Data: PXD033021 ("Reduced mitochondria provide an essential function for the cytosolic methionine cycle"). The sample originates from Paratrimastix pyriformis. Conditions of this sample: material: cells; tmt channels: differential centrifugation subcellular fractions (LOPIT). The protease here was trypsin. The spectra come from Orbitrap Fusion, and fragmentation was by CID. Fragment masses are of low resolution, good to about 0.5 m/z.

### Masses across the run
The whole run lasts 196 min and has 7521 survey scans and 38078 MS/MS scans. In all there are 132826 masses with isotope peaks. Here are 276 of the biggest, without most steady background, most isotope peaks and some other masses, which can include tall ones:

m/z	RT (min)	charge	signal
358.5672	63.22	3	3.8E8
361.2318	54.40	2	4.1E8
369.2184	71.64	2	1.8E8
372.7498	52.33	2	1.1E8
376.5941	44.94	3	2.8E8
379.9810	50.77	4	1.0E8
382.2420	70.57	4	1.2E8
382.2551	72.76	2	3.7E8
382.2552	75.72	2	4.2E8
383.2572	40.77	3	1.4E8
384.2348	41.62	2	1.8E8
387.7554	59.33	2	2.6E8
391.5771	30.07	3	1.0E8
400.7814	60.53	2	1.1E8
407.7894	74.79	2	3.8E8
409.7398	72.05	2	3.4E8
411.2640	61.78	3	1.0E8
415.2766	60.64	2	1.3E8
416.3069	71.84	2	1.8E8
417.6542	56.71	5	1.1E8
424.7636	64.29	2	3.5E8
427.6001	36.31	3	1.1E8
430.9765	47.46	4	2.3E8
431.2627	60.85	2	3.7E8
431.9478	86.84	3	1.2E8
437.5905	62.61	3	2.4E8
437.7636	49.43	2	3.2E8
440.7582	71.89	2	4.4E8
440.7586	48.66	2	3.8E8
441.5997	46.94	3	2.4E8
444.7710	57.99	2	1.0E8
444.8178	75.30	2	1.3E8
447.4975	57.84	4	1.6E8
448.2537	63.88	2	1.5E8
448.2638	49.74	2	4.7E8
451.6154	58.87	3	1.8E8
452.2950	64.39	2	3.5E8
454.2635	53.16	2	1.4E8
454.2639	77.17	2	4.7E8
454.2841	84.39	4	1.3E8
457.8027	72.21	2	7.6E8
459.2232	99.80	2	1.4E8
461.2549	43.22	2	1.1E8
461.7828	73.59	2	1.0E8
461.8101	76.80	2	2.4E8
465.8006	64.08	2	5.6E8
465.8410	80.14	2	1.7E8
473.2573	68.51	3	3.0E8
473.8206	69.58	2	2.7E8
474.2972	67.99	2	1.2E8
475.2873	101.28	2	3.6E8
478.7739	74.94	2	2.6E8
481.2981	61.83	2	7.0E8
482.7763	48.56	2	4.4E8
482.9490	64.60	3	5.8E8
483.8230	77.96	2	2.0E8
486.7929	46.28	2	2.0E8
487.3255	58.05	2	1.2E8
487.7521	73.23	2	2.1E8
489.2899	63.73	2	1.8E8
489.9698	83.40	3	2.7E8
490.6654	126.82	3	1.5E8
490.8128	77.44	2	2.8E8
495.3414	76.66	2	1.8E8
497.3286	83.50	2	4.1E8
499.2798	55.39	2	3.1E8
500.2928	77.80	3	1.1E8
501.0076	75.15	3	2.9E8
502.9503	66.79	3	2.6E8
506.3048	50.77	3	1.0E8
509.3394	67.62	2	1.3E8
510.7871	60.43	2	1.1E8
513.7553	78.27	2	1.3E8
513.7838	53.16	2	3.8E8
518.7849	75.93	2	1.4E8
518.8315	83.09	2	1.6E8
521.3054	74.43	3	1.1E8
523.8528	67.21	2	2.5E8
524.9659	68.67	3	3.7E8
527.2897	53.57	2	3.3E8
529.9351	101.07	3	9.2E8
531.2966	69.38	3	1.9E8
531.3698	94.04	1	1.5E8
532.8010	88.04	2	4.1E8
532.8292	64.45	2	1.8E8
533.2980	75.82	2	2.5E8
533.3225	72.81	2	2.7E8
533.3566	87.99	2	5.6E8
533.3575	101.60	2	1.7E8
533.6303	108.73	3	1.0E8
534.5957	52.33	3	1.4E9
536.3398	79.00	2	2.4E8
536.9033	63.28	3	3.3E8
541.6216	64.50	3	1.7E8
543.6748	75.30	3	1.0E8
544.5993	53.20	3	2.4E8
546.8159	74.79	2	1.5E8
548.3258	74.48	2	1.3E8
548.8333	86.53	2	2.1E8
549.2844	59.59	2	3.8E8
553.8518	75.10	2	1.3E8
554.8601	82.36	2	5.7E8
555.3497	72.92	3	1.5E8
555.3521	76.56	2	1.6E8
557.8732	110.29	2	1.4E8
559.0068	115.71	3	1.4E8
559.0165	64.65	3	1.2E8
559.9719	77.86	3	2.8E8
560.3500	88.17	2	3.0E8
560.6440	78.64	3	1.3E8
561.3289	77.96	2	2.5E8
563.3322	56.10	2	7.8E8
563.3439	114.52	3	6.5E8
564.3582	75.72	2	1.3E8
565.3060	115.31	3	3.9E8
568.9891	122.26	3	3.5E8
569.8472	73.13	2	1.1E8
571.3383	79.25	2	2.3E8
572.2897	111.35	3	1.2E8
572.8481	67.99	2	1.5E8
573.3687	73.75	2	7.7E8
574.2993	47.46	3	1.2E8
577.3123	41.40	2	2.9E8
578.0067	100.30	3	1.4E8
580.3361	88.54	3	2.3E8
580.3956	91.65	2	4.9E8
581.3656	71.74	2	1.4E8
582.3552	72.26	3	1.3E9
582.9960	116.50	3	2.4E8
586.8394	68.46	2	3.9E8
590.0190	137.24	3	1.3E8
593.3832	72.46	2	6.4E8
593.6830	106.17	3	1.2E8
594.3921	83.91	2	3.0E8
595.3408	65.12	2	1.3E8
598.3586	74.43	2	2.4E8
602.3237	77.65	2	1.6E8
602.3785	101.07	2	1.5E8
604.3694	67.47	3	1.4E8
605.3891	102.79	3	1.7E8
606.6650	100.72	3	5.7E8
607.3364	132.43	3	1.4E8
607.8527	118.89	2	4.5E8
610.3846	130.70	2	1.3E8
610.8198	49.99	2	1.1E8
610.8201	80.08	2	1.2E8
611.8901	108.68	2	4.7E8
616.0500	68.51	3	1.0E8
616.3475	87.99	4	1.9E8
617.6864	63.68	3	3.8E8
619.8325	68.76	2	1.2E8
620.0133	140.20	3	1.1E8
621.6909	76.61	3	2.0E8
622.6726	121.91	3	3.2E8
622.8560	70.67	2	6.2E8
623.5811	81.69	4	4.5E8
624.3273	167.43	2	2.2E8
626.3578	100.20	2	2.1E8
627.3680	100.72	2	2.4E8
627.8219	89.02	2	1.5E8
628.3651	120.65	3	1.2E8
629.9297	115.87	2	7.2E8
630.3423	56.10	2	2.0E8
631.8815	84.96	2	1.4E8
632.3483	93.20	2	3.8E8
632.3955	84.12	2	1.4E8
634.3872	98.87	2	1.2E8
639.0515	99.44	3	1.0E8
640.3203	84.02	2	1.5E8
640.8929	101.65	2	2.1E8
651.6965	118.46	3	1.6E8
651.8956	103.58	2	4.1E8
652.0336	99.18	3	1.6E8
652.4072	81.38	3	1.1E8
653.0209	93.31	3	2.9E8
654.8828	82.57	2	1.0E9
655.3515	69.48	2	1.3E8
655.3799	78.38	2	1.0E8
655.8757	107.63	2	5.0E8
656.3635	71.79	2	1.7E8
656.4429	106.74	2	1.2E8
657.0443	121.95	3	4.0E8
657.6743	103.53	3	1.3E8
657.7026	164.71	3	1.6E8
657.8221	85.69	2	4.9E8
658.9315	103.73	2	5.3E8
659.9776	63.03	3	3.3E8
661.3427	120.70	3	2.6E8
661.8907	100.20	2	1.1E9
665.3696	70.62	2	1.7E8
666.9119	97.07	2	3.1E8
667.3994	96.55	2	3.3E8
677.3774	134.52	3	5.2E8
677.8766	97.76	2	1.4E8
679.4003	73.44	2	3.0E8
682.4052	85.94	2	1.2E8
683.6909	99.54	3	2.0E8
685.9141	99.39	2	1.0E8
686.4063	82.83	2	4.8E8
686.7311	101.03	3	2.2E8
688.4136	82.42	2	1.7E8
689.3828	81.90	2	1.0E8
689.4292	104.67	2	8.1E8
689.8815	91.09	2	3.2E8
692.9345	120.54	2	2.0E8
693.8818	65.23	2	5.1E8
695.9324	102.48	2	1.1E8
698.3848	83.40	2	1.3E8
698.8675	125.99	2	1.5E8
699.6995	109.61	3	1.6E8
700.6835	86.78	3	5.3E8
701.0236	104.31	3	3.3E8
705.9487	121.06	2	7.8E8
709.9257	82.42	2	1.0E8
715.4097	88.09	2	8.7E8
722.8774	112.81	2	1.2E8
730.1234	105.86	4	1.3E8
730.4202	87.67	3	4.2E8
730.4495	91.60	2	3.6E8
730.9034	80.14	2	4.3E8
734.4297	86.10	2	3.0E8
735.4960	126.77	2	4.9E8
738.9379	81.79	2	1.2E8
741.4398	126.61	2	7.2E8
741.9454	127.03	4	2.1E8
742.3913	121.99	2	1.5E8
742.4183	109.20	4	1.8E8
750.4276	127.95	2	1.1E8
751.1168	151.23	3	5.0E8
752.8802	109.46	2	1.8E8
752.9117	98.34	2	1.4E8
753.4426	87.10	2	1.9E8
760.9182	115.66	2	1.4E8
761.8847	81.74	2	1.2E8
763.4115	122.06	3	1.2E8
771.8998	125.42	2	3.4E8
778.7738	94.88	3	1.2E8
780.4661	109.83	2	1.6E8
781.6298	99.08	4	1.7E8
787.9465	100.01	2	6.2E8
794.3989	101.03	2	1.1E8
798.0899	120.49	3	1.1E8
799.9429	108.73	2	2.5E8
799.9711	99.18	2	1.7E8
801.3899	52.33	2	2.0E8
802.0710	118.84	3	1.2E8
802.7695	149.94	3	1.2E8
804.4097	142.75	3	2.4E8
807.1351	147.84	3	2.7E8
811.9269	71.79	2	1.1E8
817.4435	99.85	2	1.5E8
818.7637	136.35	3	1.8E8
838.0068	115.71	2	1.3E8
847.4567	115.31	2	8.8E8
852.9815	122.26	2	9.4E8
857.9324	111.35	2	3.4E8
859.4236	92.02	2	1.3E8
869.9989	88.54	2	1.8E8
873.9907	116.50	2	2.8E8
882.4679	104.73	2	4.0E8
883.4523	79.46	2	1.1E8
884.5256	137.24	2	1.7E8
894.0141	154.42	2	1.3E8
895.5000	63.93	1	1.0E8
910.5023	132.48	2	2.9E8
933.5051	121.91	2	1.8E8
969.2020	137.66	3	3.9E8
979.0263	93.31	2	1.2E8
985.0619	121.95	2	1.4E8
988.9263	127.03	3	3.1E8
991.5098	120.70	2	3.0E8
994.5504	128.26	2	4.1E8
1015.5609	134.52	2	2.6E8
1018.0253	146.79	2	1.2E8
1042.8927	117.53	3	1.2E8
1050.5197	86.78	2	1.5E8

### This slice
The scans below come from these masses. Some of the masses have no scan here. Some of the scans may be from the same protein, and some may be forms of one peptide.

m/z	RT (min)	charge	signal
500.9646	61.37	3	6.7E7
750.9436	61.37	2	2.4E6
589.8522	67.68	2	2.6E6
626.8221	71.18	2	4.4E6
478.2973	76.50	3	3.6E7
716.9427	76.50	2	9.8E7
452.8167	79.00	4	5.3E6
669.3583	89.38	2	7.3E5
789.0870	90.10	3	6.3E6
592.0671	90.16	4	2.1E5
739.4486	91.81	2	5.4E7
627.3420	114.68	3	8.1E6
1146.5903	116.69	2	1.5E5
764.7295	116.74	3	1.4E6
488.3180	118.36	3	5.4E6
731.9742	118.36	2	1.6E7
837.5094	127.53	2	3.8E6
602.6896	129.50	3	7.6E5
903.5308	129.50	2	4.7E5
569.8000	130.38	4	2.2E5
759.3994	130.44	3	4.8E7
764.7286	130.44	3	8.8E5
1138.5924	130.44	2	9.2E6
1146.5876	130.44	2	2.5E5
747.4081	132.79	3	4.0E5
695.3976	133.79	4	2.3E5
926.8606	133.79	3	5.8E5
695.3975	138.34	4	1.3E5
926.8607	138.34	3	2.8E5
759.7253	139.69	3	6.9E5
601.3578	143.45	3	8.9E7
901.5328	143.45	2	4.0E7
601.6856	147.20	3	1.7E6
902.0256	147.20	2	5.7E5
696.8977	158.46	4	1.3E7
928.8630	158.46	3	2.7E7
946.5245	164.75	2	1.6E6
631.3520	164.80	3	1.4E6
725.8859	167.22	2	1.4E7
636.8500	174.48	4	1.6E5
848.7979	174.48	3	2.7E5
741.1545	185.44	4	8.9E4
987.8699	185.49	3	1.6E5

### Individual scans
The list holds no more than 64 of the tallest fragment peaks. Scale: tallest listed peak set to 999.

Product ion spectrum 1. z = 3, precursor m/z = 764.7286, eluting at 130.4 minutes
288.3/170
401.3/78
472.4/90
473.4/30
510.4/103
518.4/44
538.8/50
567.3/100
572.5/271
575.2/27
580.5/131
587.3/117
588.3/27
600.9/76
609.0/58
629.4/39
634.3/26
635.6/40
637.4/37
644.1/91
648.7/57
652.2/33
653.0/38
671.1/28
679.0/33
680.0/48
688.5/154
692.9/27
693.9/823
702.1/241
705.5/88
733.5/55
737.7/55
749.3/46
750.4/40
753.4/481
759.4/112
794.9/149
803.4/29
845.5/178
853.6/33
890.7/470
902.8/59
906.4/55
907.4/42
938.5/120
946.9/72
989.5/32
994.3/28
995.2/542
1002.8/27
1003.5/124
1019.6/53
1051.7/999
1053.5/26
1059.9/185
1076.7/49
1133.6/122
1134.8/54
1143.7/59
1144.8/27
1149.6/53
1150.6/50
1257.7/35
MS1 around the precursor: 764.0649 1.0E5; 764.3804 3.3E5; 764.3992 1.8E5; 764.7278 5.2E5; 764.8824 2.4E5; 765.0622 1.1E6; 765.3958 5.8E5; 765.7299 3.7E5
Peaks accounted for:
m/z 288.3: y2
m/z 401.3: y3
m/z 472.4: y4
m/z 473.4: y4 isotope
m/z 510.4: b7^2+
m/z 567.3: b9^2+
m/z 580.5: y11^2+
m/z 587.3: y5
m/z 588.3: y5 isotope
m/z 609.0: y12^2+
m/z 634.3: b3
m/z 637.4: y13^2+
m/z 644.1: b11^2+
m/z 688.5: y6
m/z 693.9: b12^2+
m/z 705.5: a4
m/z 733.5: b4
m/z 759.4: y7
m/z 853.6: b15^2+
m/z 1019.6: b7
m/z 1059.9: b19^2+
m/z 1076.7: b8
m/z 1133.6: b9
m/z 1134.8: b9 isotope
Possible sequences:
#1 [TMT6plex]-MC[Carbamidomethyl]IVTNAGGPGVM[Oxidation]ATDALIR | 85%
#2 [TMT6plex]-M[Oxidation]C[Carbamidomethyl]IVTNAGGPGVMATDALIR | 15%
The site of the modification is ambiguous.

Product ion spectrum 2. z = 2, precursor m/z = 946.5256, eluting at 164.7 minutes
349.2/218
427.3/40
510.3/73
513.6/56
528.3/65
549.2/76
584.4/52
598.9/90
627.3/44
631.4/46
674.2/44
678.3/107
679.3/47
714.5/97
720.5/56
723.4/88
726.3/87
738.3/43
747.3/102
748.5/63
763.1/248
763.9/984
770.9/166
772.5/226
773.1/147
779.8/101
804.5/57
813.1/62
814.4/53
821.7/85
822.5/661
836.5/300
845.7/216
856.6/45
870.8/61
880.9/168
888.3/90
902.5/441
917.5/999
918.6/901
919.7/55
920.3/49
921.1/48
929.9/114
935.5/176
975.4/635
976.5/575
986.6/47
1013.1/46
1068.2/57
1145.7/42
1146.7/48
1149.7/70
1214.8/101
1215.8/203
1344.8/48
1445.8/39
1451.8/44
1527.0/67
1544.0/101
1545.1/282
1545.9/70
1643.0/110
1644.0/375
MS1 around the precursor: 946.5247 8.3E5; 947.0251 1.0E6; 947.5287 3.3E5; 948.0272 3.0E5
Peaks accounted for:
m/z 349.2: y3
m/z 513.6: b3
m/z 549.2: y5
m/z 584.4: b4
m/z 678.3: y6
m/z 679.3: y6 isotope
m/z 747.3: b5
m/z 804.5: b6
m/z 917.5: b7
m/z 975.4: y9
m/z 986.6: a8
m/z 1145.7: y11
m/z 1214.8: b10
m/z 1544.0: b13
m/z 1643.0: b14
Possible sequences:
#1 [TMT6plex]-VLAAYGIPTVETVVC[Carbamidomethyl]A | 99%

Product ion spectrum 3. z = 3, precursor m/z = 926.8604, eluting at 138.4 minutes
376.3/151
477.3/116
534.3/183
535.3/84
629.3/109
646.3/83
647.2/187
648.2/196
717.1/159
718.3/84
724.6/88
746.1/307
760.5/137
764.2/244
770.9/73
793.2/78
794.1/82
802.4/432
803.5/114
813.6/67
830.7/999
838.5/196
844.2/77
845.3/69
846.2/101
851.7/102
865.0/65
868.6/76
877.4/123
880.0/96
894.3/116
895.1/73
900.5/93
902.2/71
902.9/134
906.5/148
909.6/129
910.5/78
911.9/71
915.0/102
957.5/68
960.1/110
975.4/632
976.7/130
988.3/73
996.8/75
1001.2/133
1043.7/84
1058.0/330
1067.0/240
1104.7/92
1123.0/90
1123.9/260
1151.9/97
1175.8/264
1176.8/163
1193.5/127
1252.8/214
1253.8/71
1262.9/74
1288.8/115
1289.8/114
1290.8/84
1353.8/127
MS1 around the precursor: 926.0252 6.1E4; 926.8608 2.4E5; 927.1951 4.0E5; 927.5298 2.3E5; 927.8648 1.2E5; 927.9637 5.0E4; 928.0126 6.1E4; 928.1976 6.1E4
Peaks accounted for:
m/z 376.3: y1
m/z 477.3: y2
m/z 534.3: y3
m/z 535.3: y3 isotope
m/z 629.3: y4-H2O or b4-NH3
m/z 646.3: b4
m/z 647.2: y4
m/z 746.1: b12^2+
m/z 760.5: y5
m/z 764.2: y12^2+
m/z 802.4: b13^2+
m/z 830.7: b6
m/z 902.9: b15^2+
m/z 909.6: b7-H2O
m/z 910.5: b7-H2O isotope
m/z 957.5: y7-H2O
m/z 975.4: y7 or y16^2+
m/z 1001.2: b17-H2O^2+
m/z 1067.0: y18^2+ or b18^2+
m/z 1104.7: y8
m/z 1123.0: b19^2+
m/z 1123.9: y19^2+
m/z 1151.9: b20^2+
m/z 1175.8: y9
m/z 1176.8: y9 isotope
m/z 1252.8: b10
m/z 1253.8: b10 isotope
m/z 1288.8: y10
m/z 1289.8: y10 isotope
m/z 1353.8: b11
Possible sequences:
#1 [TMT6plex]-DTSLALPPLN[Deamidated]THLAENTILGTK[TMT6plex] | 90%

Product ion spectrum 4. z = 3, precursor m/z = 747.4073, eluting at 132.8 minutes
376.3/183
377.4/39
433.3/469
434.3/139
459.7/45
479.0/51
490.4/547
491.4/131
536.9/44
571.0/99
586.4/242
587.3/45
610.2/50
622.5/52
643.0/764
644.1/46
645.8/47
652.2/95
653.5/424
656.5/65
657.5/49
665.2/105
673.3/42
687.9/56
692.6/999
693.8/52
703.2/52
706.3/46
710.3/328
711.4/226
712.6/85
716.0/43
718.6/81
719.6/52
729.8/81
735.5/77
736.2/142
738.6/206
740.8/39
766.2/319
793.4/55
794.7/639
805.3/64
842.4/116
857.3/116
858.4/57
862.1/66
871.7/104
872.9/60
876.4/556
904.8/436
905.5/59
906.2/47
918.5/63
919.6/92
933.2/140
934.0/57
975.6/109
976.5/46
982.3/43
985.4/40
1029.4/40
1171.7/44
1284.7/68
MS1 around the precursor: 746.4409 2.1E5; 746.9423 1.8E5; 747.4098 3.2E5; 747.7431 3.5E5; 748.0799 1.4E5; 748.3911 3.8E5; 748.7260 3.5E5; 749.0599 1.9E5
Peaks accounted for:
m/z 376.3: y1
m/z 377.4: y1 isotope
m/z 433.3: y2
m/z 434.3: y2 isotope
m/z 490.4: y3
m/z 536.9: b8^2+
m/z 586.4: b9^2+
m/z 643.0: b10^2+
m/z 653.5: y4
m/z 692.6: b11^2+
m/z 710.3: y5
m/z 718.6: y12^2+
m/z 766.2: b12^2+
m/z 794.7: b13^2+
m/z 805.3: b5
m/z 857.3: y6
m/z 858.4: y6 isotope
m/z 876.4: b14^2+
m/z 904.8: b15^2+
m/z 918.5: b6
m/z 933.2: b16^2+
m/z 975.6: b7
m/z 976.5: b7 isotope
m/z 1171.7: b9
m/z 1284.7: b10
Possible sequences:
#1 [TMT6plex]-TC[Carbamidomethyl]DAQLGPVIVFGYGGK[TMT6plex] | 99%

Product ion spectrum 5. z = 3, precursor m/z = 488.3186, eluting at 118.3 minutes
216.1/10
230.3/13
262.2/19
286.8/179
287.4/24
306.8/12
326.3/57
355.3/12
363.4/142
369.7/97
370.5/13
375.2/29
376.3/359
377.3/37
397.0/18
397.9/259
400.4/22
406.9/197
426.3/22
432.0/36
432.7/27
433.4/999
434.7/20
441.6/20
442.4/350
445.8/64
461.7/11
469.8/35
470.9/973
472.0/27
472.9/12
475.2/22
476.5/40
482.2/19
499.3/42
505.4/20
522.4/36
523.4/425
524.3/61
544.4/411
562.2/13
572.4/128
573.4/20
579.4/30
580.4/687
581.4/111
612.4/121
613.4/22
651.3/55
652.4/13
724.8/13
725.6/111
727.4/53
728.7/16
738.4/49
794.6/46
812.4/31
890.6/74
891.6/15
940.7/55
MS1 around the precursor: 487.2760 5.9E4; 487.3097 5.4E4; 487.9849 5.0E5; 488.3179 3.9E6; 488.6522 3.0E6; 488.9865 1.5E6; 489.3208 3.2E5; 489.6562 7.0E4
Peaks accounted for:
m/z 326.3: y4^2+
m/z 363.4: b5^2+
m/z 369.7: y5^2+
m/z 376.3: y1
m/z 377.3: y1 isotope
m/z 397.9: b6-H2O^2+
m/z 400.4: b2
m/z 406.9: b6^2+
m/z 426.3: y6^2+
m/z 433.4: b7-H2O^2+
m/z 442.4: b7^2+
m/z 470.9: b8^2+
m/z 499.3: b3
m/z 505.4: y2-H2O
m/z 523.4: y2
m/z 524.3: y2 isotope
m/z 544.4: b9^2+
m/z 580.4: y3
m/z 581.4: y3 isotope
m/z 612.4: b4
m/z 613.4: b4 isotope
m/z 651.3: y4
m/z 652.4: y4 isotope
m/z 725.6: b5
m/z 738.4: y5
m/z 794.6: b6-H2O
m/z 940.7: b8
Possible sequences:
#1 [TMT6plex]-AVVIISAGFK[TMT6plex] | 99%

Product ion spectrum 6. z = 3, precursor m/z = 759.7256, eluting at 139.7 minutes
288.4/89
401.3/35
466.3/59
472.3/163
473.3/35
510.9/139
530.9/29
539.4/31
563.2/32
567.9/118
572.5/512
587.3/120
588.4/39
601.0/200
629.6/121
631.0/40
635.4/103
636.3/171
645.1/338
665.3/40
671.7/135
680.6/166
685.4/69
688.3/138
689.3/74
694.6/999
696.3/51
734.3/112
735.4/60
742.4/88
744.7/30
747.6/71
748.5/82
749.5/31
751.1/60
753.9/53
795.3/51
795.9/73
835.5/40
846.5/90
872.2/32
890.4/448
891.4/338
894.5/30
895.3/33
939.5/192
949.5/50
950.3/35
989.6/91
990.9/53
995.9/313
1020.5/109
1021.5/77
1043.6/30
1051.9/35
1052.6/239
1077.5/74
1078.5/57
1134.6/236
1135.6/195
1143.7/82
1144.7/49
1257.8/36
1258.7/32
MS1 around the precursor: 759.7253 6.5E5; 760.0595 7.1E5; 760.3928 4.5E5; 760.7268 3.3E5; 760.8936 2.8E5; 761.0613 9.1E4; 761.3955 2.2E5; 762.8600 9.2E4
Peaks accounted for: no ion series assigned
Possible sequences: no confident match

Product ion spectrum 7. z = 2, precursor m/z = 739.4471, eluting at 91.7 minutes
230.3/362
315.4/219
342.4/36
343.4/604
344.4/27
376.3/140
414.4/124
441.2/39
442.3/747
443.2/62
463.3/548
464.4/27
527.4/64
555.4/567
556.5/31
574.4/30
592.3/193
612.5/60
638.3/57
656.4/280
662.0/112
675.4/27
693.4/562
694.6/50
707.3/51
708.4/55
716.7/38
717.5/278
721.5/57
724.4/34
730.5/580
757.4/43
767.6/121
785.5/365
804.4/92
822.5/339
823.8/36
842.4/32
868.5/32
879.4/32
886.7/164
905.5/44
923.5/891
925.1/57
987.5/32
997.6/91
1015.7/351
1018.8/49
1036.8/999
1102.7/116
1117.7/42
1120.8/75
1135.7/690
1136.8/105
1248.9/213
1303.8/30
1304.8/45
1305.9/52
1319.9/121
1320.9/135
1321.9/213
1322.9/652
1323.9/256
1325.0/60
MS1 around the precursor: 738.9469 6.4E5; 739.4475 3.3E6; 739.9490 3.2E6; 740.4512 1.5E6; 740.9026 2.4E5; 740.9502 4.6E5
Peaks accounted for:
m/z 315.4: a1
m/z 343.4: b1
m/z 376.3: y1
m/z 414.4: a2
m/z 442.3: b2
m/z 443.2: b2 isotope
m/z 463.3: y2
m/z 464.4: y2 isotope
m/z 527.4: a3
m/z 555.4: b3
m/z 556.5: b3 isotope
m/z 574.4: y3-H2O
m/z 592.3: y3
m/z 638.3: b4-H2O
m/z 656.4: b4
m/z 675.4: y4-H2O
m/z 693.4: y4
m/z 694.6: y4 isotope
m/z 730.5: precursor-H2O^2+
m/z 757.4: a5
m/z 767.6: b5-H2O
m/z 785.5: b5
m/z 804.4: y5-H2O
m/z 822.5: y5
m/z 868.5: b6-H2O
m/z 886.7: b6
m/z 905.5: y6-H2O
m/z 923.5: y6
m/z 987.5: a7
m/z 997.6: b7-H2O
m/z 1015.7: b7
m/z 1036.8: y7
m/z 1102.7: b8
m/z 1117.7: y8-H2O
m/z 1135.7: y8
m/z 1136.8: y8 isotope
Possible sequences:
#1 [TMT6plex]-LVLTETESK[TMT6plex] | 99%

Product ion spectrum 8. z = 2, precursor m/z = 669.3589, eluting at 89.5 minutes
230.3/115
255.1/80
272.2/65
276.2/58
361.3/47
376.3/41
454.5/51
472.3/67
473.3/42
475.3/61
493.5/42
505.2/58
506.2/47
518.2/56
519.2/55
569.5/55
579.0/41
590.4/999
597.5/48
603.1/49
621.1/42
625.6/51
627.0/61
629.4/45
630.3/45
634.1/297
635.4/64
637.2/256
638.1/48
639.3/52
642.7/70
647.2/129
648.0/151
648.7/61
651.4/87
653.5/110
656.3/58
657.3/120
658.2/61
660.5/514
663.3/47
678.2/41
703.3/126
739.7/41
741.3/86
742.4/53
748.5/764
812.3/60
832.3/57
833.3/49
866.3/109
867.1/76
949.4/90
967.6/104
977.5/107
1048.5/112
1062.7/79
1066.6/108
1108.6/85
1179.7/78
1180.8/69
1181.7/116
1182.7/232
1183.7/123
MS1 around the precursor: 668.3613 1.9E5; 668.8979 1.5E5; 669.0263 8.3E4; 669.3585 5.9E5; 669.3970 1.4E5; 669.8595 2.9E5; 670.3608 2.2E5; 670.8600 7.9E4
Peaks accounted for:
m/z 272.2: y2
m/z 361.3: b1
m/z 472.3: y4
m/z 475.3: b2
m/z 590.4: b3
m/z 635.4: y5
m/z 660.5: precursor-H2O^2+
m/z 703.3: b4
m/z 748.5: y6
m/z 866.3: b5
m/z 967.6: b6
m/z 977.5: y8
m/z 1048.5: b7-H2O
m/z 1066.6: b7
Possible sequences:
#1 [TMT6plex]-MNDLYTVPR | 99%

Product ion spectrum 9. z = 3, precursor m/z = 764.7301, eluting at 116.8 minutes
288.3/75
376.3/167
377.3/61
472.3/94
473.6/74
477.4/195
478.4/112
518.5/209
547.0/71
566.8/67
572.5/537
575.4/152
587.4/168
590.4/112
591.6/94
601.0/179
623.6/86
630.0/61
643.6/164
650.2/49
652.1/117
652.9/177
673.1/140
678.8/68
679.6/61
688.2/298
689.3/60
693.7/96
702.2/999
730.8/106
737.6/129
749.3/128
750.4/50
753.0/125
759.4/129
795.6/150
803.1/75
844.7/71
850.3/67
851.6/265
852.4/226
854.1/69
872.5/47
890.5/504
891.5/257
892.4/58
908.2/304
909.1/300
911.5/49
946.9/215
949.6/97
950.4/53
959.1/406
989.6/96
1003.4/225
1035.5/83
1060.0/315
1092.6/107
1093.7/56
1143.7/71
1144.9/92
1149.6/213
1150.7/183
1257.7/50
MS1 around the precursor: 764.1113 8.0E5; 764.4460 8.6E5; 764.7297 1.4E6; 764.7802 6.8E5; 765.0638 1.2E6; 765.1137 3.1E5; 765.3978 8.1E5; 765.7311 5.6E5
The same precursor as scan 1, but 14 min earlier. A modification may sit on another residue here, which would move the fragments between the two sites. The peaks in common include that scan's b19^2+, y2, y4, y5, y6 and y7.
Peaks accounted for:
m/z 288.3: y2
m/z 472.3: y4
m/z 518.5: b7^2+
m/z 572.5: y11^2+
m/z 575.4: b9^2+
m/z 587.4: y5
m/z 601.0: y12^2+
m/z 643.6: b11-H2O^2+
m/z 650.2: b3
m/z 688.2: y6
m/z 689.3: y6 isotope
m/z 702.2: b12^2+
m/z 749.3: b4
m/z 750.4: b4 isotope
m/z 759.4: y7
m/z 803.1: b14^2+
m/z 850.3: b5
m/z 872.5: y8-H2O
m/z 890.5: y8
m/z 891.5: y8 isotope
m/z 946.9: b17^2+
m/z 949.6: y19-H2O^2+
m/z 989.6: y9
m/z 1003.4: b18^2+
m/z 1035.5: b7
m/z 1060.0: b19^2+
m/z 1092.6: b8
m/z 1093.7: b8 isotope
m/z 1143.7: y11
m/z 1149.6: b9
m/z 1150.7: b9 isotope
m/z 1257.7: y13
Possible sequences:
#1 [TMT6plex]-M[Oxidation]C[Carbamidomethyl]IVTNAGGPGVMATDALIR | 99%

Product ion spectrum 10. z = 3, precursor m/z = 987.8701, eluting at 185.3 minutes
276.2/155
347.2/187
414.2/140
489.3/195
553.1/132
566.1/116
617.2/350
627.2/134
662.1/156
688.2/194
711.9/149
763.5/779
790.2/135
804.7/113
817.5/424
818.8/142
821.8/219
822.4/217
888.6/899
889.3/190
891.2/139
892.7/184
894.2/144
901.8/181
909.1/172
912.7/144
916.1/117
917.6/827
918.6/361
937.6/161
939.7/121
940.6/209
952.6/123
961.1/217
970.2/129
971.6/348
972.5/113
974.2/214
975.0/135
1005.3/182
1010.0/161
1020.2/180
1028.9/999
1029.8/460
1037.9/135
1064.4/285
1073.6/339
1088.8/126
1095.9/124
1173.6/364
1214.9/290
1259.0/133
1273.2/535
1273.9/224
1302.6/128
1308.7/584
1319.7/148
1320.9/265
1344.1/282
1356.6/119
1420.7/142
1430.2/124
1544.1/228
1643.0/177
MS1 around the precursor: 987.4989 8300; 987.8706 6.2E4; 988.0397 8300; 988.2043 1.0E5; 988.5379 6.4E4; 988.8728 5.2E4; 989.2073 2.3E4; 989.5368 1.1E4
Against scan 2, the neutral mass is about 1069.55 Da heavier. Shared peaks include that scan's b6, b7, b10, b13 and b14.
Peaks accounted for:
m/z 276.2: y2
m/z 347.2: y3
m/z 489.3: y5
m/z 617.2: y6
m/z 763.5: b13-H2O^2+
m/z 804.7: b6
m/z 817.5: y8
m/z 822.4: b14^2+
m/z 888.6: y9
m/z 917.6: b7
m/z 918.6: b7 isotope
m/z 937.6: b16^2+
m/z 1028.9: b18-H2O^2+
m/z 1037.9: b18^2+
m/z 1064.4: b19-H2O^2+
m/z 1073.6: b19^2+
m/z 1088.8: y11
m/z 1173.6: b21^2+
m/z 1214.9: b10
m/z 1319.7: y13
m/z 1544.1: b13
m/z 1643.0: b14
Possible sequences:
#1 [TMT6plex]-VLAAYGIPTVETVVC[Carbamidomethyl]ATVAEAQAAATR | 99%

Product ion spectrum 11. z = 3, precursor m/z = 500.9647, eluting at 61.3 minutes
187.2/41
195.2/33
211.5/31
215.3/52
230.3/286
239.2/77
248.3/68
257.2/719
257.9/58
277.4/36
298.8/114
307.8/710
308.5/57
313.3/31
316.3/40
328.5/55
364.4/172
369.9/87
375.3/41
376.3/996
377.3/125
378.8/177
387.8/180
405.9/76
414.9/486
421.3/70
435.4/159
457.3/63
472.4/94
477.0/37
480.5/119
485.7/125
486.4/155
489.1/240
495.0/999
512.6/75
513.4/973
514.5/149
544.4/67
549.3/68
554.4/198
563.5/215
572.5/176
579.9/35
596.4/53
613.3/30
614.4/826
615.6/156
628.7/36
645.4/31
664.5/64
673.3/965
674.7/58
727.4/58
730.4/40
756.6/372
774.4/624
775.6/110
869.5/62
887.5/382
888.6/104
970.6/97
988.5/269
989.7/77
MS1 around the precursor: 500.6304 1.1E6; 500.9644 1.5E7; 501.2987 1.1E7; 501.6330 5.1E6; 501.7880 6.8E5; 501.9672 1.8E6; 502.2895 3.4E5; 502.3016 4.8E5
Peaks accounted for:
m/z 257.2: y2^2+
m/z 307.8: y3^2+
m/z 364.4: y4^2+
m/z 376.3: y1
m/z 377.3: y1 isotope
m/z 378.8: b5-H2O^2+
m/z 387.8: b5^2+
m/z 414.9: y5^2+
m/z 435.4: b6-H2O^2+
m/z 457.3: b2
m/z 485.7: b7-H2O^2+
m/z 513.4: y2
m/z 514.5: y2 isotope
m/z 544.4: b3
m/z 554.4: b8-H2O^2+
m/z 563.5: b8^2+
m/z 579.9: y8^2+
m/z 596.4: y3-H2O
m/z 614.4: y3
m/z 673.3: b4
m/z 727.4: y4
m/z 774.4: b5
m/z 775.6: b5 isotope
m/z 869.5: b6-H2O
m/z 887.5: b6
m/z 888.6: b6 isotope
m/z 988.5: b7
m/z 989.7: b7 isotope
Possible sequences:
#1 [TMT6plex]-LNSETITHK[TMT6plex] | 99%

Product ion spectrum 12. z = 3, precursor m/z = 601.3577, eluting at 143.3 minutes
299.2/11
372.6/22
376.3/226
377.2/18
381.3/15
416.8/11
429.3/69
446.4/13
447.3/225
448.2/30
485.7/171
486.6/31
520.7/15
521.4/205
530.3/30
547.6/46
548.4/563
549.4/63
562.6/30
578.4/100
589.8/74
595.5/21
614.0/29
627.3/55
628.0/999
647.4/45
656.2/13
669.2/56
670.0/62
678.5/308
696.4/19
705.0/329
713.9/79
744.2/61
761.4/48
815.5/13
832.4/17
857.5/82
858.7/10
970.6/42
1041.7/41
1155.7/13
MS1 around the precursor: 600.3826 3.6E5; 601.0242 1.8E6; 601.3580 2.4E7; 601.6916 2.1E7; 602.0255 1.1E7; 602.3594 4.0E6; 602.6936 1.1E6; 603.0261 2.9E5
Peaks accounted for:
m/z 376.3: y1
m/z 377.2: y1 isotope
m/z 447.3: y2
m/z 448.2: y2 isotope
m/z 485.7: b6^2+
m/z 521.4: b7^2+
m/z 548.4: y3
m/z 549.4: y3 isotope
m/z 578.4: b8^2+
m/z 595.5: precursor-H2O^3+
m/z 628.0: b9^2+
m/z 647.4: y4
m/z 678.5: b10^2+
m/z 705.0: b11-H2O^2+
m/z 713.9: b11^2+
m/z 761.4: y5
m/z 832.4: y6
m/z 857.5: b5
m/z 970.6: b6
m/z 1155.7: b8
Possible sequences:
#1 [TMT6plex]-AWEQILANVTAK[TMT6plex] | 99%

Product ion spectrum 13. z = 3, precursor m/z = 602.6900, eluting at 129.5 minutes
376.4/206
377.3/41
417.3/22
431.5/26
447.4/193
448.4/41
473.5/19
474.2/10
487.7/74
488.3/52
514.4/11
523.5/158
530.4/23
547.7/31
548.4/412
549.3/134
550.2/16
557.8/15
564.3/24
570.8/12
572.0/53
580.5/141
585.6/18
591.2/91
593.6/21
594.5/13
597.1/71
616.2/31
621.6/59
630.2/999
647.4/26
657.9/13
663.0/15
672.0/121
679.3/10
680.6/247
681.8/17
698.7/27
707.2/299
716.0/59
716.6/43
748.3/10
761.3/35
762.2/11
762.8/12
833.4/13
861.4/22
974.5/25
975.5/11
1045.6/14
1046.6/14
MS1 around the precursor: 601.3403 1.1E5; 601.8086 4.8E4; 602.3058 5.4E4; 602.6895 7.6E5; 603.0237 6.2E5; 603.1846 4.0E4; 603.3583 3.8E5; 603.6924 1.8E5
Compared with scan 12, the neutral mass is about 4.00 Da heavier. Shared peaks include scan 12's y1, y2, y3, y4 and y5. Moved by the same mass, divided by the ion's charge: scan 12's b5 to 861.4, b6 to 974.5, b6^2+ to 487.7, b7^2+ to 523.5, b8^2+ to 580.5.
Peaks accounted for:
m/z 376.4: y1
m/z 377.3: y1 isotope
m/z 447.4: y2
m/z 448.4: y2 isotope
m/z 487.7: b6^2+
m/z 523.5: b7^2+
m/z 548.4: y3
m/z 549.3: y3 isotope
m/z 580.5: b8^2+
m/z 630.2: b9^2+
m/z 647.4: y4
m/z 680.6: b10^2+
m/z 707.2: b11-H2O^2+
m/z 716.0: b11^2+
m/z 761.3: y5
m/z 762.2: y5 isotope
m/z 861.4: b5
m/z 974.5: b6
m/z 975.5: b6 isotope
Possible sequences:
#1 [TMT6plex]-AW[Trp->Kynurenin]EQILANVTAK[TMT6plex] | 85%

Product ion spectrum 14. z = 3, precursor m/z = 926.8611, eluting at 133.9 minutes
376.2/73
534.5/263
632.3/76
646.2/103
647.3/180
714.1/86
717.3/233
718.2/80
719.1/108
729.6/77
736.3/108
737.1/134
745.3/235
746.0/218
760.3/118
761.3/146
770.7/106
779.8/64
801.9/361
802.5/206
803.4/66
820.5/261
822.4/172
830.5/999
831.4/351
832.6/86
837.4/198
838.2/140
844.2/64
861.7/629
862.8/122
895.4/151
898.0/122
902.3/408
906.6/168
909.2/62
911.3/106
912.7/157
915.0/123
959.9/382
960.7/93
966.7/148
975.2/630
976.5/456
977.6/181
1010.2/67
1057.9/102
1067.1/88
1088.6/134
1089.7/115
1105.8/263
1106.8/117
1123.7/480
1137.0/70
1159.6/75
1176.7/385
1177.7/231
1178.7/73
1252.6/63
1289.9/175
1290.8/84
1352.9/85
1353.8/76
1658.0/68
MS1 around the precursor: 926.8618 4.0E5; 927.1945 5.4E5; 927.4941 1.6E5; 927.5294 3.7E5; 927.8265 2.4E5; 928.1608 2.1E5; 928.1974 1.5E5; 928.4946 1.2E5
Same precursor as scan 3, but 5 min earlier. A modification may sit on another residue here, which would move the fragments between the two sites. Recurring here: that scan's b4, b6, y1, y3, y4 and y19^2+.
Peaks accounted for:
m/z 376.2: y1
m/z 534.5: y3
m/z 646.2: b4
m/z 647.3: y4
m/z 714.1: y11^2+
m/z 717.3: b5
m/z 718.2: b5 isotope
m/z 745.3: b12^2+
m/z 801.9: b13^2+
m/z 830.5: b6
m/z 831.4: b6 isotope
m/z 837.4: b14^2+
m/z 861.7: y6
m/z 862.8: y6 isotope
m/z 902.3: b15^2+
m/z 959.9: b16^2+
m/z 975.2: y16^2+
m/z 976.5: y7
m/z 977.6: y7 isotope
m/z 1010.2: b17^2+
m/z 1067.1: y18^2+ or b18^2+
m/z 1088.6: y8-NH3
m/z 1089.7: y8-NH3 isotope
m/z 1105.8: y8
m/z 1106.8: y8 isotope
m/z 1123.7: y19^2+
m/z 1159.6: y9-NH3
m/z 1176.7: y9
m/z 1177.7: y9 isotope
m/z 1289.9: y10
m/z 1290.8: y10 isotope
m/z 1352.9: b11
m/z 1353.8: b11 isotope
Possible sequences:
#1 [TMT6plex]-DTSLALPPLNTHLAEN[Deamidated]TILGTK[TMT6plex] | 98%

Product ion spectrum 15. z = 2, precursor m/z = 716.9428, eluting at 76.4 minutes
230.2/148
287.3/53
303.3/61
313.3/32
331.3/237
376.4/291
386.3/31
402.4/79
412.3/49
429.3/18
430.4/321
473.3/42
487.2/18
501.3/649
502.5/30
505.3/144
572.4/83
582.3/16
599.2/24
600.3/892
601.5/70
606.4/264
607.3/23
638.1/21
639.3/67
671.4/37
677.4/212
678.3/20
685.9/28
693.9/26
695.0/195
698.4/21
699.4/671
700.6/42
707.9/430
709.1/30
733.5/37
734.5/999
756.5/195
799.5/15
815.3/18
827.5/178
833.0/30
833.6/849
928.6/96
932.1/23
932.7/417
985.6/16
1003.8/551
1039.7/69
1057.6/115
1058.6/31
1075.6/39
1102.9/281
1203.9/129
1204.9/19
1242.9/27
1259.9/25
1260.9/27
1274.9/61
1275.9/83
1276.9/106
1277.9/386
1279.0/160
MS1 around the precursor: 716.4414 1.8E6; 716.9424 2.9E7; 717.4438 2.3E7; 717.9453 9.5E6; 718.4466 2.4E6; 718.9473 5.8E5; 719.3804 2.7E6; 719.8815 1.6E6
Peaks accounted for:
m/z 303.3: a1
m/z 331.3: b1
m/z 376.4: y1
m/z 402.4: a2
m/z 412.3: b2-H2O
m/z 430.4: b2
m/z 473.3: a3
m/z 501.3: b3
m/z 505.3: y2
m/z 572.4: a4
m/z 582.3: b4-H2O
m/z 600.3: b4
m/z 601.5: b4 isotope
m/z 606.4: y3
m/z 607.3: y3 isotope
m/z 671.4: a5
m/z 677.4: y4
m/z 678.3: y4 isotope
m/z 699.4: b5
m/z 700.6: b5 isotope
m/z 707.9: precursor-H2O^2+
m/z 734.5: y5
m/z 756.5: b6
m/z 827.5: b7
m/z 833.6: y6
m/z 928.6: b8
m/z 932.7: y7
m/z 985.6: y8-H2O
m/z 1003.8: y8
m/z 1039.7: b9-H2O
m/z 1057.6: b9
m/z 1058.6: b9 isotope
m/z 1102.9: y9
Possible sequences:
#1 [TMT6plex]-TVAVVGATEK[TMT6plex] | 99%

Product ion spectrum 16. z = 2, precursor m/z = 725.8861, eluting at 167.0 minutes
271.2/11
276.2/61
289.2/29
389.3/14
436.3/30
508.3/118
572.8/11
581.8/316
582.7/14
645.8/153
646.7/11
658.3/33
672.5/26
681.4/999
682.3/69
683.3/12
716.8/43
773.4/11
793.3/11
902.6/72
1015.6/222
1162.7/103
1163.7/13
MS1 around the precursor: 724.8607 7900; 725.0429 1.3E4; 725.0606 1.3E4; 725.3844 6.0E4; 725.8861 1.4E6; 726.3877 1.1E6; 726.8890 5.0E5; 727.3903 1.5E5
Peaks accounted for:
m/z 271.2: y3-H2O
m/z 289.2: y3
m/z 436.3: y4
m/z 658.3: b4
m/z 716.8: precursor-H2O^2+
m/z 773.4: b5
m/z 902.6: b6
m/z 1015.6: b7
m/z 1162.7: b8
m/z 1163.7: b8 isotope
Possible sequences:
#1 [TMT6plex]-VDTIDELFQAA | 99%

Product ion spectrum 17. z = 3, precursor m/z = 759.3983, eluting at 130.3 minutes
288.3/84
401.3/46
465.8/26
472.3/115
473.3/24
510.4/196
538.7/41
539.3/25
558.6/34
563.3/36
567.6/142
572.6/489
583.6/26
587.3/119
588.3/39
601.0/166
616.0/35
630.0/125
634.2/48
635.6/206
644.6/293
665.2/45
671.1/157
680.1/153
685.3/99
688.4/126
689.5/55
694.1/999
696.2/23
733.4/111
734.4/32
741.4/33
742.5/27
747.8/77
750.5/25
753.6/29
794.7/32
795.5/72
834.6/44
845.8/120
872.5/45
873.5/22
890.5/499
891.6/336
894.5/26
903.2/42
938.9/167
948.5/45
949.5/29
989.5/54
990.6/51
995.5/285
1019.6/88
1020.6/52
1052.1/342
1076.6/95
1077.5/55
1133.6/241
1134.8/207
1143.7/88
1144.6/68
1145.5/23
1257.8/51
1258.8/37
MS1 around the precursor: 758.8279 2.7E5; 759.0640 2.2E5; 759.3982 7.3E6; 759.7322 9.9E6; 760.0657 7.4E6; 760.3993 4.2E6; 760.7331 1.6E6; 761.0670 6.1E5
Compared with scan 1, this peptide measures about 15.99 Da lighter. Shared peaks include that scan's b9, b11^2+, b12^2+, y2, y3, y4, y5 and y6. Shifted by that mass, divided by the ion's charge: scan 1's b15^2+ to 845.8, y11^2+ to 572.6, y12^2+ to 601.0.
Peaks accounted for:
m/z 288.3: y2
m/z 401.3: y3
m/z 472.3: y4
m/z 473.3: y4 isotope
m/z 510.4: b7^2+
m/z 563.3: y11-H2O^2+
m/z 572.6: y11^2+
m/z 587.3: y5
m/z 588.3: y5 isotope
m/z 601.0: y12^2+
m/z 616.0: b10^2+
m/z 634.2: b3
m/z 635.6: b11-H2O^2+
m/z 644.6: b11^2+
m/z 688.4: y6
m/z 689.5: y6 isotope
m/z 694.1: b12^2+
m/z 733.4: b4
m/z 734.4: b4 isotope
m/z 741.4: y7-H2O
m/z 750.5: b13-H2O^2+
m/z 834.6: b5
m/z 845.8: b15^2+
m/z 872.5: y8-H2O
m/z 890.5: y8
m/z 891.6: y8 isotope
m/z 938.9: b17^2+
m/z 948.5: b6
m/z 989.5: y9
m/z 1019.6: b7
m/z 1020.6: b7 isotope
m/z 1076.6: b8
m/z 1077.5: b8 isotope
m/z 1133.6: b9
m/z 1143.7: y11
m/z 1144.6: y11 isotope
Possible sequences:
#1 [TMT6plex]-MC[Carbamidomethyl]IVTNAGGPGVMATDALIR | 99%

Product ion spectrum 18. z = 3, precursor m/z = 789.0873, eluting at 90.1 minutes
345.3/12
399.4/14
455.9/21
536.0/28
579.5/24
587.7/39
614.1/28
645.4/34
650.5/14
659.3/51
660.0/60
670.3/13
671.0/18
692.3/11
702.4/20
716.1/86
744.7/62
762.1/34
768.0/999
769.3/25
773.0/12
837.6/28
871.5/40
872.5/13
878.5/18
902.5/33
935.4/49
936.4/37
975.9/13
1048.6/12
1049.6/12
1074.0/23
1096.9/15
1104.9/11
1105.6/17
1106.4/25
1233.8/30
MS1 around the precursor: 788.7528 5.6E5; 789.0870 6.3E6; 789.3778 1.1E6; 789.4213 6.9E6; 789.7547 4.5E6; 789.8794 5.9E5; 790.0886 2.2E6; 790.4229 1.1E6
Peaks accounted for:
m/z 455.9: b4^2+
m/z 536.0: b5^2+
m/z 579.5: b6^2+
m/z 587.7: b1
m/z 716.1: b8^2+
m/z 744.7: b9^2+
m/z 837.6: b11^2+
m/z 878.5: y8
m/z 935.4: y9
m/z 936.4: y9 isotope
m/z 1048.6: y10
Possible sequences:
#1 [TMT6plex]-K[TMT6plex]PILC[Carbamidomethyl]SC[Carbamidomethyl]IGGEEM[Oxidation]LGAR | 99%

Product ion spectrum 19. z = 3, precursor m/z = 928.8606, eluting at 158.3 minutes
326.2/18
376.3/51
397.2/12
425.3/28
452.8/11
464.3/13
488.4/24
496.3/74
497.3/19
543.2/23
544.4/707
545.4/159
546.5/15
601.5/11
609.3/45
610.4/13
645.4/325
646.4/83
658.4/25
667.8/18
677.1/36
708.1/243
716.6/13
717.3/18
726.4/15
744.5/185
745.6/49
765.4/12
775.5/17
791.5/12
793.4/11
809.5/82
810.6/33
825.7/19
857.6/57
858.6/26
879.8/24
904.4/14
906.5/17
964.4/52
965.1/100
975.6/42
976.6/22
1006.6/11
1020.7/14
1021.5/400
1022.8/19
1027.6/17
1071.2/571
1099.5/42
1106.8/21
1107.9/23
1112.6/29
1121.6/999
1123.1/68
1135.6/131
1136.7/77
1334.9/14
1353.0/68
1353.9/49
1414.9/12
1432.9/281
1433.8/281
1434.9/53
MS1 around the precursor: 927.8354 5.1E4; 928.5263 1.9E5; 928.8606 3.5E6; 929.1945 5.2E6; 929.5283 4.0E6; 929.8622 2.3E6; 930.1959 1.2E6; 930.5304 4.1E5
Peaks accounted for:
m/z 376.3: y1
m/z 544.4: y3
m/z 545.4: y3 isotope
m/z 645.4: y4
m/z 646.4: y4 isotope
m/z 677.1: y11^2+
m/z 708.1: b11-H2O^2+
m/z 744.5: y5
m/z 745.6: y5 isotope
m/z 857.6: y6
m/z 858.6: y6 isotope
m/z 879.8: b14^2+
m/z 975.6: b7
m/z 976.6: b7 isotope
m/z 1021.5: b17^2+
m/z 1135.6: b8
m/z 1136.7: b8 isotope
m/z 1353.0: y11
m/z 1353.9: y11 isotope
m/z 1432.9: b11
m/z 1433.8: y12-H2O
Possible sequences:
#1 [TMT6plex]-AYPTLEAC[Carbamidomethyl]PTVPDLVAIVTPAK[TMT6plex] | 99%

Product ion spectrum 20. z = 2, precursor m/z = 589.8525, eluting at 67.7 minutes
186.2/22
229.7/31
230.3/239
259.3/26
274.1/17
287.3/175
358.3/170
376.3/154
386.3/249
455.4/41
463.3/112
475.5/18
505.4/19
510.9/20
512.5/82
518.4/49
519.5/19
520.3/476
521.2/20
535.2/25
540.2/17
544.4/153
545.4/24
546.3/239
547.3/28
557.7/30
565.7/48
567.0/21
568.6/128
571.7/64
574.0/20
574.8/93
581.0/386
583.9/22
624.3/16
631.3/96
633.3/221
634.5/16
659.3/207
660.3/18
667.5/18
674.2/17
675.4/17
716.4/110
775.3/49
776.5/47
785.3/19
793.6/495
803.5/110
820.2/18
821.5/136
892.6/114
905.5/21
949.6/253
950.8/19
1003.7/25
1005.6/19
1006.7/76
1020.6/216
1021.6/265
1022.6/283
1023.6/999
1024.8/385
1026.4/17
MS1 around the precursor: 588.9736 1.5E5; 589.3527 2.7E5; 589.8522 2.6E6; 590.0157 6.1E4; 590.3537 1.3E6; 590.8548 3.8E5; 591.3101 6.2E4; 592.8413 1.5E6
Peaks accounted for:
m/z 259.3: a1
m/z 287.3: b1
m/z 358.3: a2 or y1-H2O
m/z 376.3: y1
m/z 386.3: b2
m/z 463.3: y2
m/z 518.4: a3
m/z 520.3: y3
m/z 521.2: y3 isotope
m/z 546.3: b3
m/z 547.3: b3 isotope
m/z 581.0: precursor-H2O^2+
m/z 633.3: y4
m/z 634.5: y4 isotope
m/z 659.3: b4
m/z 660.3: b4 isotope
m/z 716.4: b5
m/z 793.6: y5
m/z 803.5: b6
m/z 892.6: y6
Possible sequences:
#1 [TMT6plex]-GVC[Carbamidomethyl]LGSK[TMT6plex] | 99%

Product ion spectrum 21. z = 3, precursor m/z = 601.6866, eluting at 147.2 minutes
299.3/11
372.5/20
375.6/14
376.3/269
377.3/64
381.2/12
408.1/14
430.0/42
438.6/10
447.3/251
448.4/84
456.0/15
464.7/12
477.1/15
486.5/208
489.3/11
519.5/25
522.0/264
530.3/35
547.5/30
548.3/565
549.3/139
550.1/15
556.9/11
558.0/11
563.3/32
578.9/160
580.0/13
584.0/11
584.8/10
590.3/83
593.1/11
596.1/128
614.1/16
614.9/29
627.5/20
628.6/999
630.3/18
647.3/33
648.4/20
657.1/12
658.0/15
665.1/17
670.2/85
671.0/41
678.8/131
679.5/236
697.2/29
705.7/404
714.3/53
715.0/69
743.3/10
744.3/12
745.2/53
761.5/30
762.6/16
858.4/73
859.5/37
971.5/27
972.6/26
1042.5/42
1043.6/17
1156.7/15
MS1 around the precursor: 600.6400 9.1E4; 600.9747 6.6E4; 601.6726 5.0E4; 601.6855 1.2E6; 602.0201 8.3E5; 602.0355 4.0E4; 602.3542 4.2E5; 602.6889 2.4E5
Relative to scan 12, this peptide measures about 0.99 Da heavier. The peaks in common include scan 12's b10^2+, b11^2+, y1, y2, y3, y4 and y5.
Peaks accounted for:
m/z 376.3: y1
m/z 377.3: y1 isotope
m/z 447.3: y2
m/z 448.4: y2 isotope
m/z 486.5: b6^2+
m/z 522.0: b7^2+
m/z 548.3: y3
m/z 549.3: y3 isotope
m/z 578.9: b8^2+
m/z 596.1: precursor-H2O^3+
m/z 628.6: b9^2+
m/z 647.3: y4
m/z 678.8: b10^2+
m/z 705.7: b11-H2O^2+
m/z 714.3: b11^2+
m/z 745.2: b4
m/z 761.5: y5
m/z 762.6: y5 isotope
m/z 858.4: b5
m/z 859.5: b5 isotope
m/z 971.5: b6
m/z 1042.5: b7
m/z 1043.6: b7 isotope
Possible sequences:
#1 [TMT6plex]-AWEQ[Deamidated]ILANVTAK[TMT6plex] | 90%

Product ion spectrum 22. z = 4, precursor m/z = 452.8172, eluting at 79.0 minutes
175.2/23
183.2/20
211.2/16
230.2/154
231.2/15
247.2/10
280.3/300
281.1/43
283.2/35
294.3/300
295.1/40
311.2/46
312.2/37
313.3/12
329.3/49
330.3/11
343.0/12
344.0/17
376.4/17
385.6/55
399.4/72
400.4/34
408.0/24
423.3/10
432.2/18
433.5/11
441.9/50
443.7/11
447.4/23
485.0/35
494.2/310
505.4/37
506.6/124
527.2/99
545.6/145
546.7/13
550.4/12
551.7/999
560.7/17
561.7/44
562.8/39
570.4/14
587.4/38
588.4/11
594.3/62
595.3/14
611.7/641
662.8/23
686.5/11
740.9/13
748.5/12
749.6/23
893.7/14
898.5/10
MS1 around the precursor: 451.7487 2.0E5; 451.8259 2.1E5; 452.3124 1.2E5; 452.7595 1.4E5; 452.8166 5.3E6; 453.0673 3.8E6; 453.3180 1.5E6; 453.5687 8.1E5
Peaks accounted for:
m/z 175.2: y1
m/z 294.3: b1^2+
m/z 311.2: y3-H2O
m/z 329.3: y3
m/z 399.4: b3^2+
m/z 494.2: b7^3+
m/z 505.4: b5^2+
m/z 506.6: y7^2+
m/z 545.6: b9^3+
m/z 587.4: b1
m/z 588.4: b1 isotope
m/z 611.7: y9^2+
Possible sequences:
#1 [TMT6plex]-K[TMT6plex]PIIVLK[TMT6plex]PGR | 99%

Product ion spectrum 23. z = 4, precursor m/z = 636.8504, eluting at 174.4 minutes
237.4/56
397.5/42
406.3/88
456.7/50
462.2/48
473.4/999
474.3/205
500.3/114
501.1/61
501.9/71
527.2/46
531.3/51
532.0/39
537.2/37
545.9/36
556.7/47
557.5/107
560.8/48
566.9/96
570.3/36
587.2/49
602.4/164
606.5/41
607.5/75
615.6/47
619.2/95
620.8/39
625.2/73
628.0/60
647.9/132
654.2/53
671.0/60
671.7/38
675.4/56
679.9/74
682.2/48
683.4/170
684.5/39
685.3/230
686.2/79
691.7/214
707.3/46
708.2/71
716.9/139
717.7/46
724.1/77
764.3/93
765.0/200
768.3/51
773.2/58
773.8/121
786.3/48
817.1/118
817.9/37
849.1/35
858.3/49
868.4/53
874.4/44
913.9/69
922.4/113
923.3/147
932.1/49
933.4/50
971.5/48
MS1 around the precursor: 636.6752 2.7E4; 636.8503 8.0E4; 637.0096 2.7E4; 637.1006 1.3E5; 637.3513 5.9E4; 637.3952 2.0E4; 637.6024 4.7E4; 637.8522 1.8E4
Peaks accounted for:
m/z 406.3: y5^2+
m/z 473.4: y2
m/z 474.3: y2 isotope
m/z 500.3: y7^2+
m/z 566.9: b10^2+
m/z 602.4: b11^2+
m/z 683.4: y4
m/z 684.5: y4 isotope
m/z 716.9: b13^2+
m/z 773.8: b14^2+
m/z 786.3: b7
m/z 817.1: b15^2+
m/z 922.4: b17-H2O^2+
m/z 933.4: b8
Possible sequences:
#1 VDTIDELFQAAQTLSTQPLPK[TMT6plex] | 99%

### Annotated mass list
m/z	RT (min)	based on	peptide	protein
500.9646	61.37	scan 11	[TMT6plex]-LNSETITHK[TMT6plex]	Acetyl-CoA synthetase (A0ABQ8UIG0)
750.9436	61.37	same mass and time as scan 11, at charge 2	[TMT6plex]-LNSETITHK[TMT6plex]	Acetyl-CoA synthetase (A0ABQ8UIG0)
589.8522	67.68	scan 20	[TMT6plex]-GVC[Carbamidomethyl]LGSK[TMT6plex]	Acetyl-CoA synthetase (A0ABQ8UIG0)
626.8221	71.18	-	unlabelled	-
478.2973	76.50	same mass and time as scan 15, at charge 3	[TMT6plex]-TVAVVGATEK[TMT6plex]	Acetyl-CoA synthetase (A0ABQ8UIG0)
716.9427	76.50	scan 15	[TMT6plex]-TVAVVGATEK[TMT6plex]	Acetyl-CoA synthetase (A0ABQ8UIG0)
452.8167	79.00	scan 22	[TMT6plex]-K[TMT6plex]PIIVLK[TMT6plex]PGR	Acetyl-CoA synthetase (A0ABQ8UIG0)
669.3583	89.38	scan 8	[TMT6plex]-MNDLYTVPR	Acetyl-CoA synthetase (A0ABQ8UIG0)
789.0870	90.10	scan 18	[TMT6plex]-K[TMT6plex]PILC[Carbamidomethyl]SC[Carbamidomethyl]IGGEEM[Oxidation]LGAR	Acetyl-CoA synthetase (A0ABQ8UIG0)
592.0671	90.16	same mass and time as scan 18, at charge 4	[TMT6plex]-K[TMT6plex]PILC[Carbamidomethyl]SC[Carbamidomethyl]IGGEEM[Oxidation]LGAR	Acetyl-CoA synthetase (A0ABQ8UIG0)
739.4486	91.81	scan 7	[TMT6plex]-LVLTETESK[TMT6plex]	Acetyl-CoA synthetase (A0ABQ8UIG0)
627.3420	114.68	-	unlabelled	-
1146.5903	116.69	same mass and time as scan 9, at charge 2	[TMT6plex]-M[Oxidation]C[Carbamidomethyl]IVTNAGGPGVMATDALIR	Acetyl-CoA synthetase (A0ABQ8UIG0)
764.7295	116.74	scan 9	[TMT6plex]-M[Oxidation]C[Carbamidomethyl]IVTNAGGPGVMATDALIR	Acetyl-CoA synthetase (A0ABQ8UIG0)
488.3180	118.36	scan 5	[TMT6plex]-AVVIISAGFK[TMT6plex]	Acetyl-CoA synthetase (A0ABQ8UIG0)
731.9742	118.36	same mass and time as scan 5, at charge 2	[TMT6plex]-AVVIISAGFK[TMT6plex]	Acetyl-CoA synthetase (A0ABQ8UIG0)
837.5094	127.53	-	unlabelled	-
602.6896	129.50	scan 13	[TMT6plex]-AW[Trp->Kynurenin]EQILANVTAK[TMT6plex]	Acetyl-CoA synthetase (A0ABQ8UIG0)
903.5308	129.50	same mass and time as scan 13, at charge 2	[TMT6plex]-AW[Trp->Kynurenin]EQILANVTAK[TMT6plex]	Acetyl-CoA synthetase (A0ABQ8UIG0)
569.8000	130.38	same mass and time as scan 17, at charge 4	[TMT6plex]-MC[Carbamidomethyl]IVTNAGGPGVMATDALIR	Acetyl-CoA synthetase (A0ABQ8UIG0)
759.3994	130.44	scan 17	[TMT6plex]-MC[Carbamidomethyl]IVTNAGGPGVMATDALIR	Acetyl-CoA synthetase (A0ABQ8UIG0)
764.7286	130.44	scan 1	[TMT6plex]-MC[Carbamidomethyl]IVTNAGGPGVM[Oxidation]ATDALIR (site uncertain)	Acetyl-CoA synthetase (A0ABQ8UIG0)
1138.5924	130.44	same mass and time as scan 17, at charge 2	[TMT6plex]-MC[Carbamidomethyl]IVTNAGGPGVMATDALIR	Acetyl-CoA synthetase (A0ABQ8UIG0)
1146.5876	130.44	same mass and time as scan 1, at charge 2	[TMT6plex]-MC[Carbamidomethyl]IVTNAGGPGVM[Oxidation]ATDALIR (site uncertain)	Acetyl-CoA synthetase (A0ABQ8UIG0)
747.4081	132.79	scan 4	[TMT6plex]-TC[Carbamidomethyl]DAQLGPVIVFGYGGK[TMT6plex]	Acetyl-CoA synthetase (A0ABQ8UIG0)
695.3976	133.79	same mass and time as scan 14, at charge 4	[TMT6plex]-DTSLALPPLNTHLAEN[Deamidated]TILGTK[TMT6plex]	Acetyl-CoA synthetase (A0ABQ8UIG0)
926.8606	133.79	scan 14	[TMT6plex]-DTSLALPPLNTHLAEN[Deamidated]TILGTK[TMT6plex]	Acetyl-CoA synthetase (A0ABQ8UIG0)
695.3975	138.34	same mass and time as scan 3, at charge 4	[TMT6plex]-DTSLALPPLN[Deamidated]THLAENTILGTK[TMT6plex]	Acetyl-CoA synthetase (A0ABQ8UIG0)
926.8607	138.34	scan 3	[TMT6plex]-DTSLALPPLN[Deamidated]THLAENTILGTK[TMT6plex]	Acetyl-CoA synthetase (A0ABQ8UIG0)
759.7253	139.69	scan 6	unlabelled	-
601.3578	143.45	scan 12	[TMT6plex]-AWEQILANVTAK[TMT6plex]	Acetyl-CoA synthetase (A0ABQ8UIG0)
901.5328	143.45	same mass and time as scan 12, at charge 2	[TMT6plex]-AWEQILANVTAK[TMT6plex]	Acetyl-CoA synthetase (A0ABQ8UIG0)
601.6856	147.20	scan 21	[TMT6plex]-AWEQ[Deamidated]ILANVTAK[TMT6plex]	Acetyl-CoA synthetase (A0ABQ8UIG0)
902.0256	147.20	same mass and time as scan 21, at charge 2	[TMT6plex]-AWEQ[Deamidated]ILANVTAK[TMT6plex]	Acetyl-CoA synthetase (A0ABQ8UIG0)
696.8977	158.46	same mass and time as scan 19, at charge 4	[TMT6plex]-AYPTLEAC[Carbamidomethyl]PTVPDLVAIVTPAK[TMT6plex]	Acetyl-CoA synthetase (A0ABQ8UIG0)
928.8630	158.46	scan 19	[TMT6plex]-AYPTLEAC[Carbamidomethyl]PTVPDLVAIVTPAK[TMT6plex]	Acetyl-CoA synthetase (A0ABQ8UIG0)
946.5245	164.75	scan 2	[TMT6plex]-VLAAYGIPTVETVVC[Carbamidomethyl]A	Acetyl-CoA synthetase (A0ABQ8UIG0)
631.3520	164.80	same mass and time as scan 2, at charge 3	[TMT6plex]-VLAAYGIPTVETVVC[Carbamidomethyl]A	Acetyl-CoA synthetase (A0ABQ8UIG0)
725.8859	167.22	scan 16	[TMT6plex]-VDTIDELFQAA	Acetyl-CoA synthetase (A0ABQ8UIG0)
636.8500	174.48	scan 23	VDTIDELFQAAQTLSTQPLPK[TMT6plex]	Acetyl-CoA synthetase (A0ABQ8UIG0)
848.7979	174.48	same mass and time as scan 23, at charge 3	VDTIDELFQAAQTLSTQPLPK[TMT6plex]	Acetyl-CoA synthetase (A0ABQ8UIG0)
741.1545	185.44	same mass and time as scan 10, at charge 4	[TMT6plex]-VLAAYGIPTVETVVC[Carbamidomethyl]ATVAEAQAAATR	Acetyl-CoA synthetase (A0ABQ8UIG0)
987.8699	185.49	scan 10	[TMT6plex]-VLAAYGIPTVETVVC[Carbamidomethyl]ATVAEAQAAATR	Acetyl-CoA synthetase (A0ABQ8UIG0)

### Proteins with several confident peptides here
- Scans 1, 2, 3, 4, 5, 7, 8, 9, 10, 11, 12, 13, 14, 15, 16, 17, 18, 19, 20, 21, 22 and 23: 17 peptides of Acetyl-CoA synthetase (PAPYR_6378, A0ABQ8UIG0). These scans cover residues 12-21, 58-79, 95-104, 237-246, 280-300, 304-323, 401-424, 455-463, 492-500, 502-528, 537-545, 564-575, 602-618 and 625-646 of its 901 residues.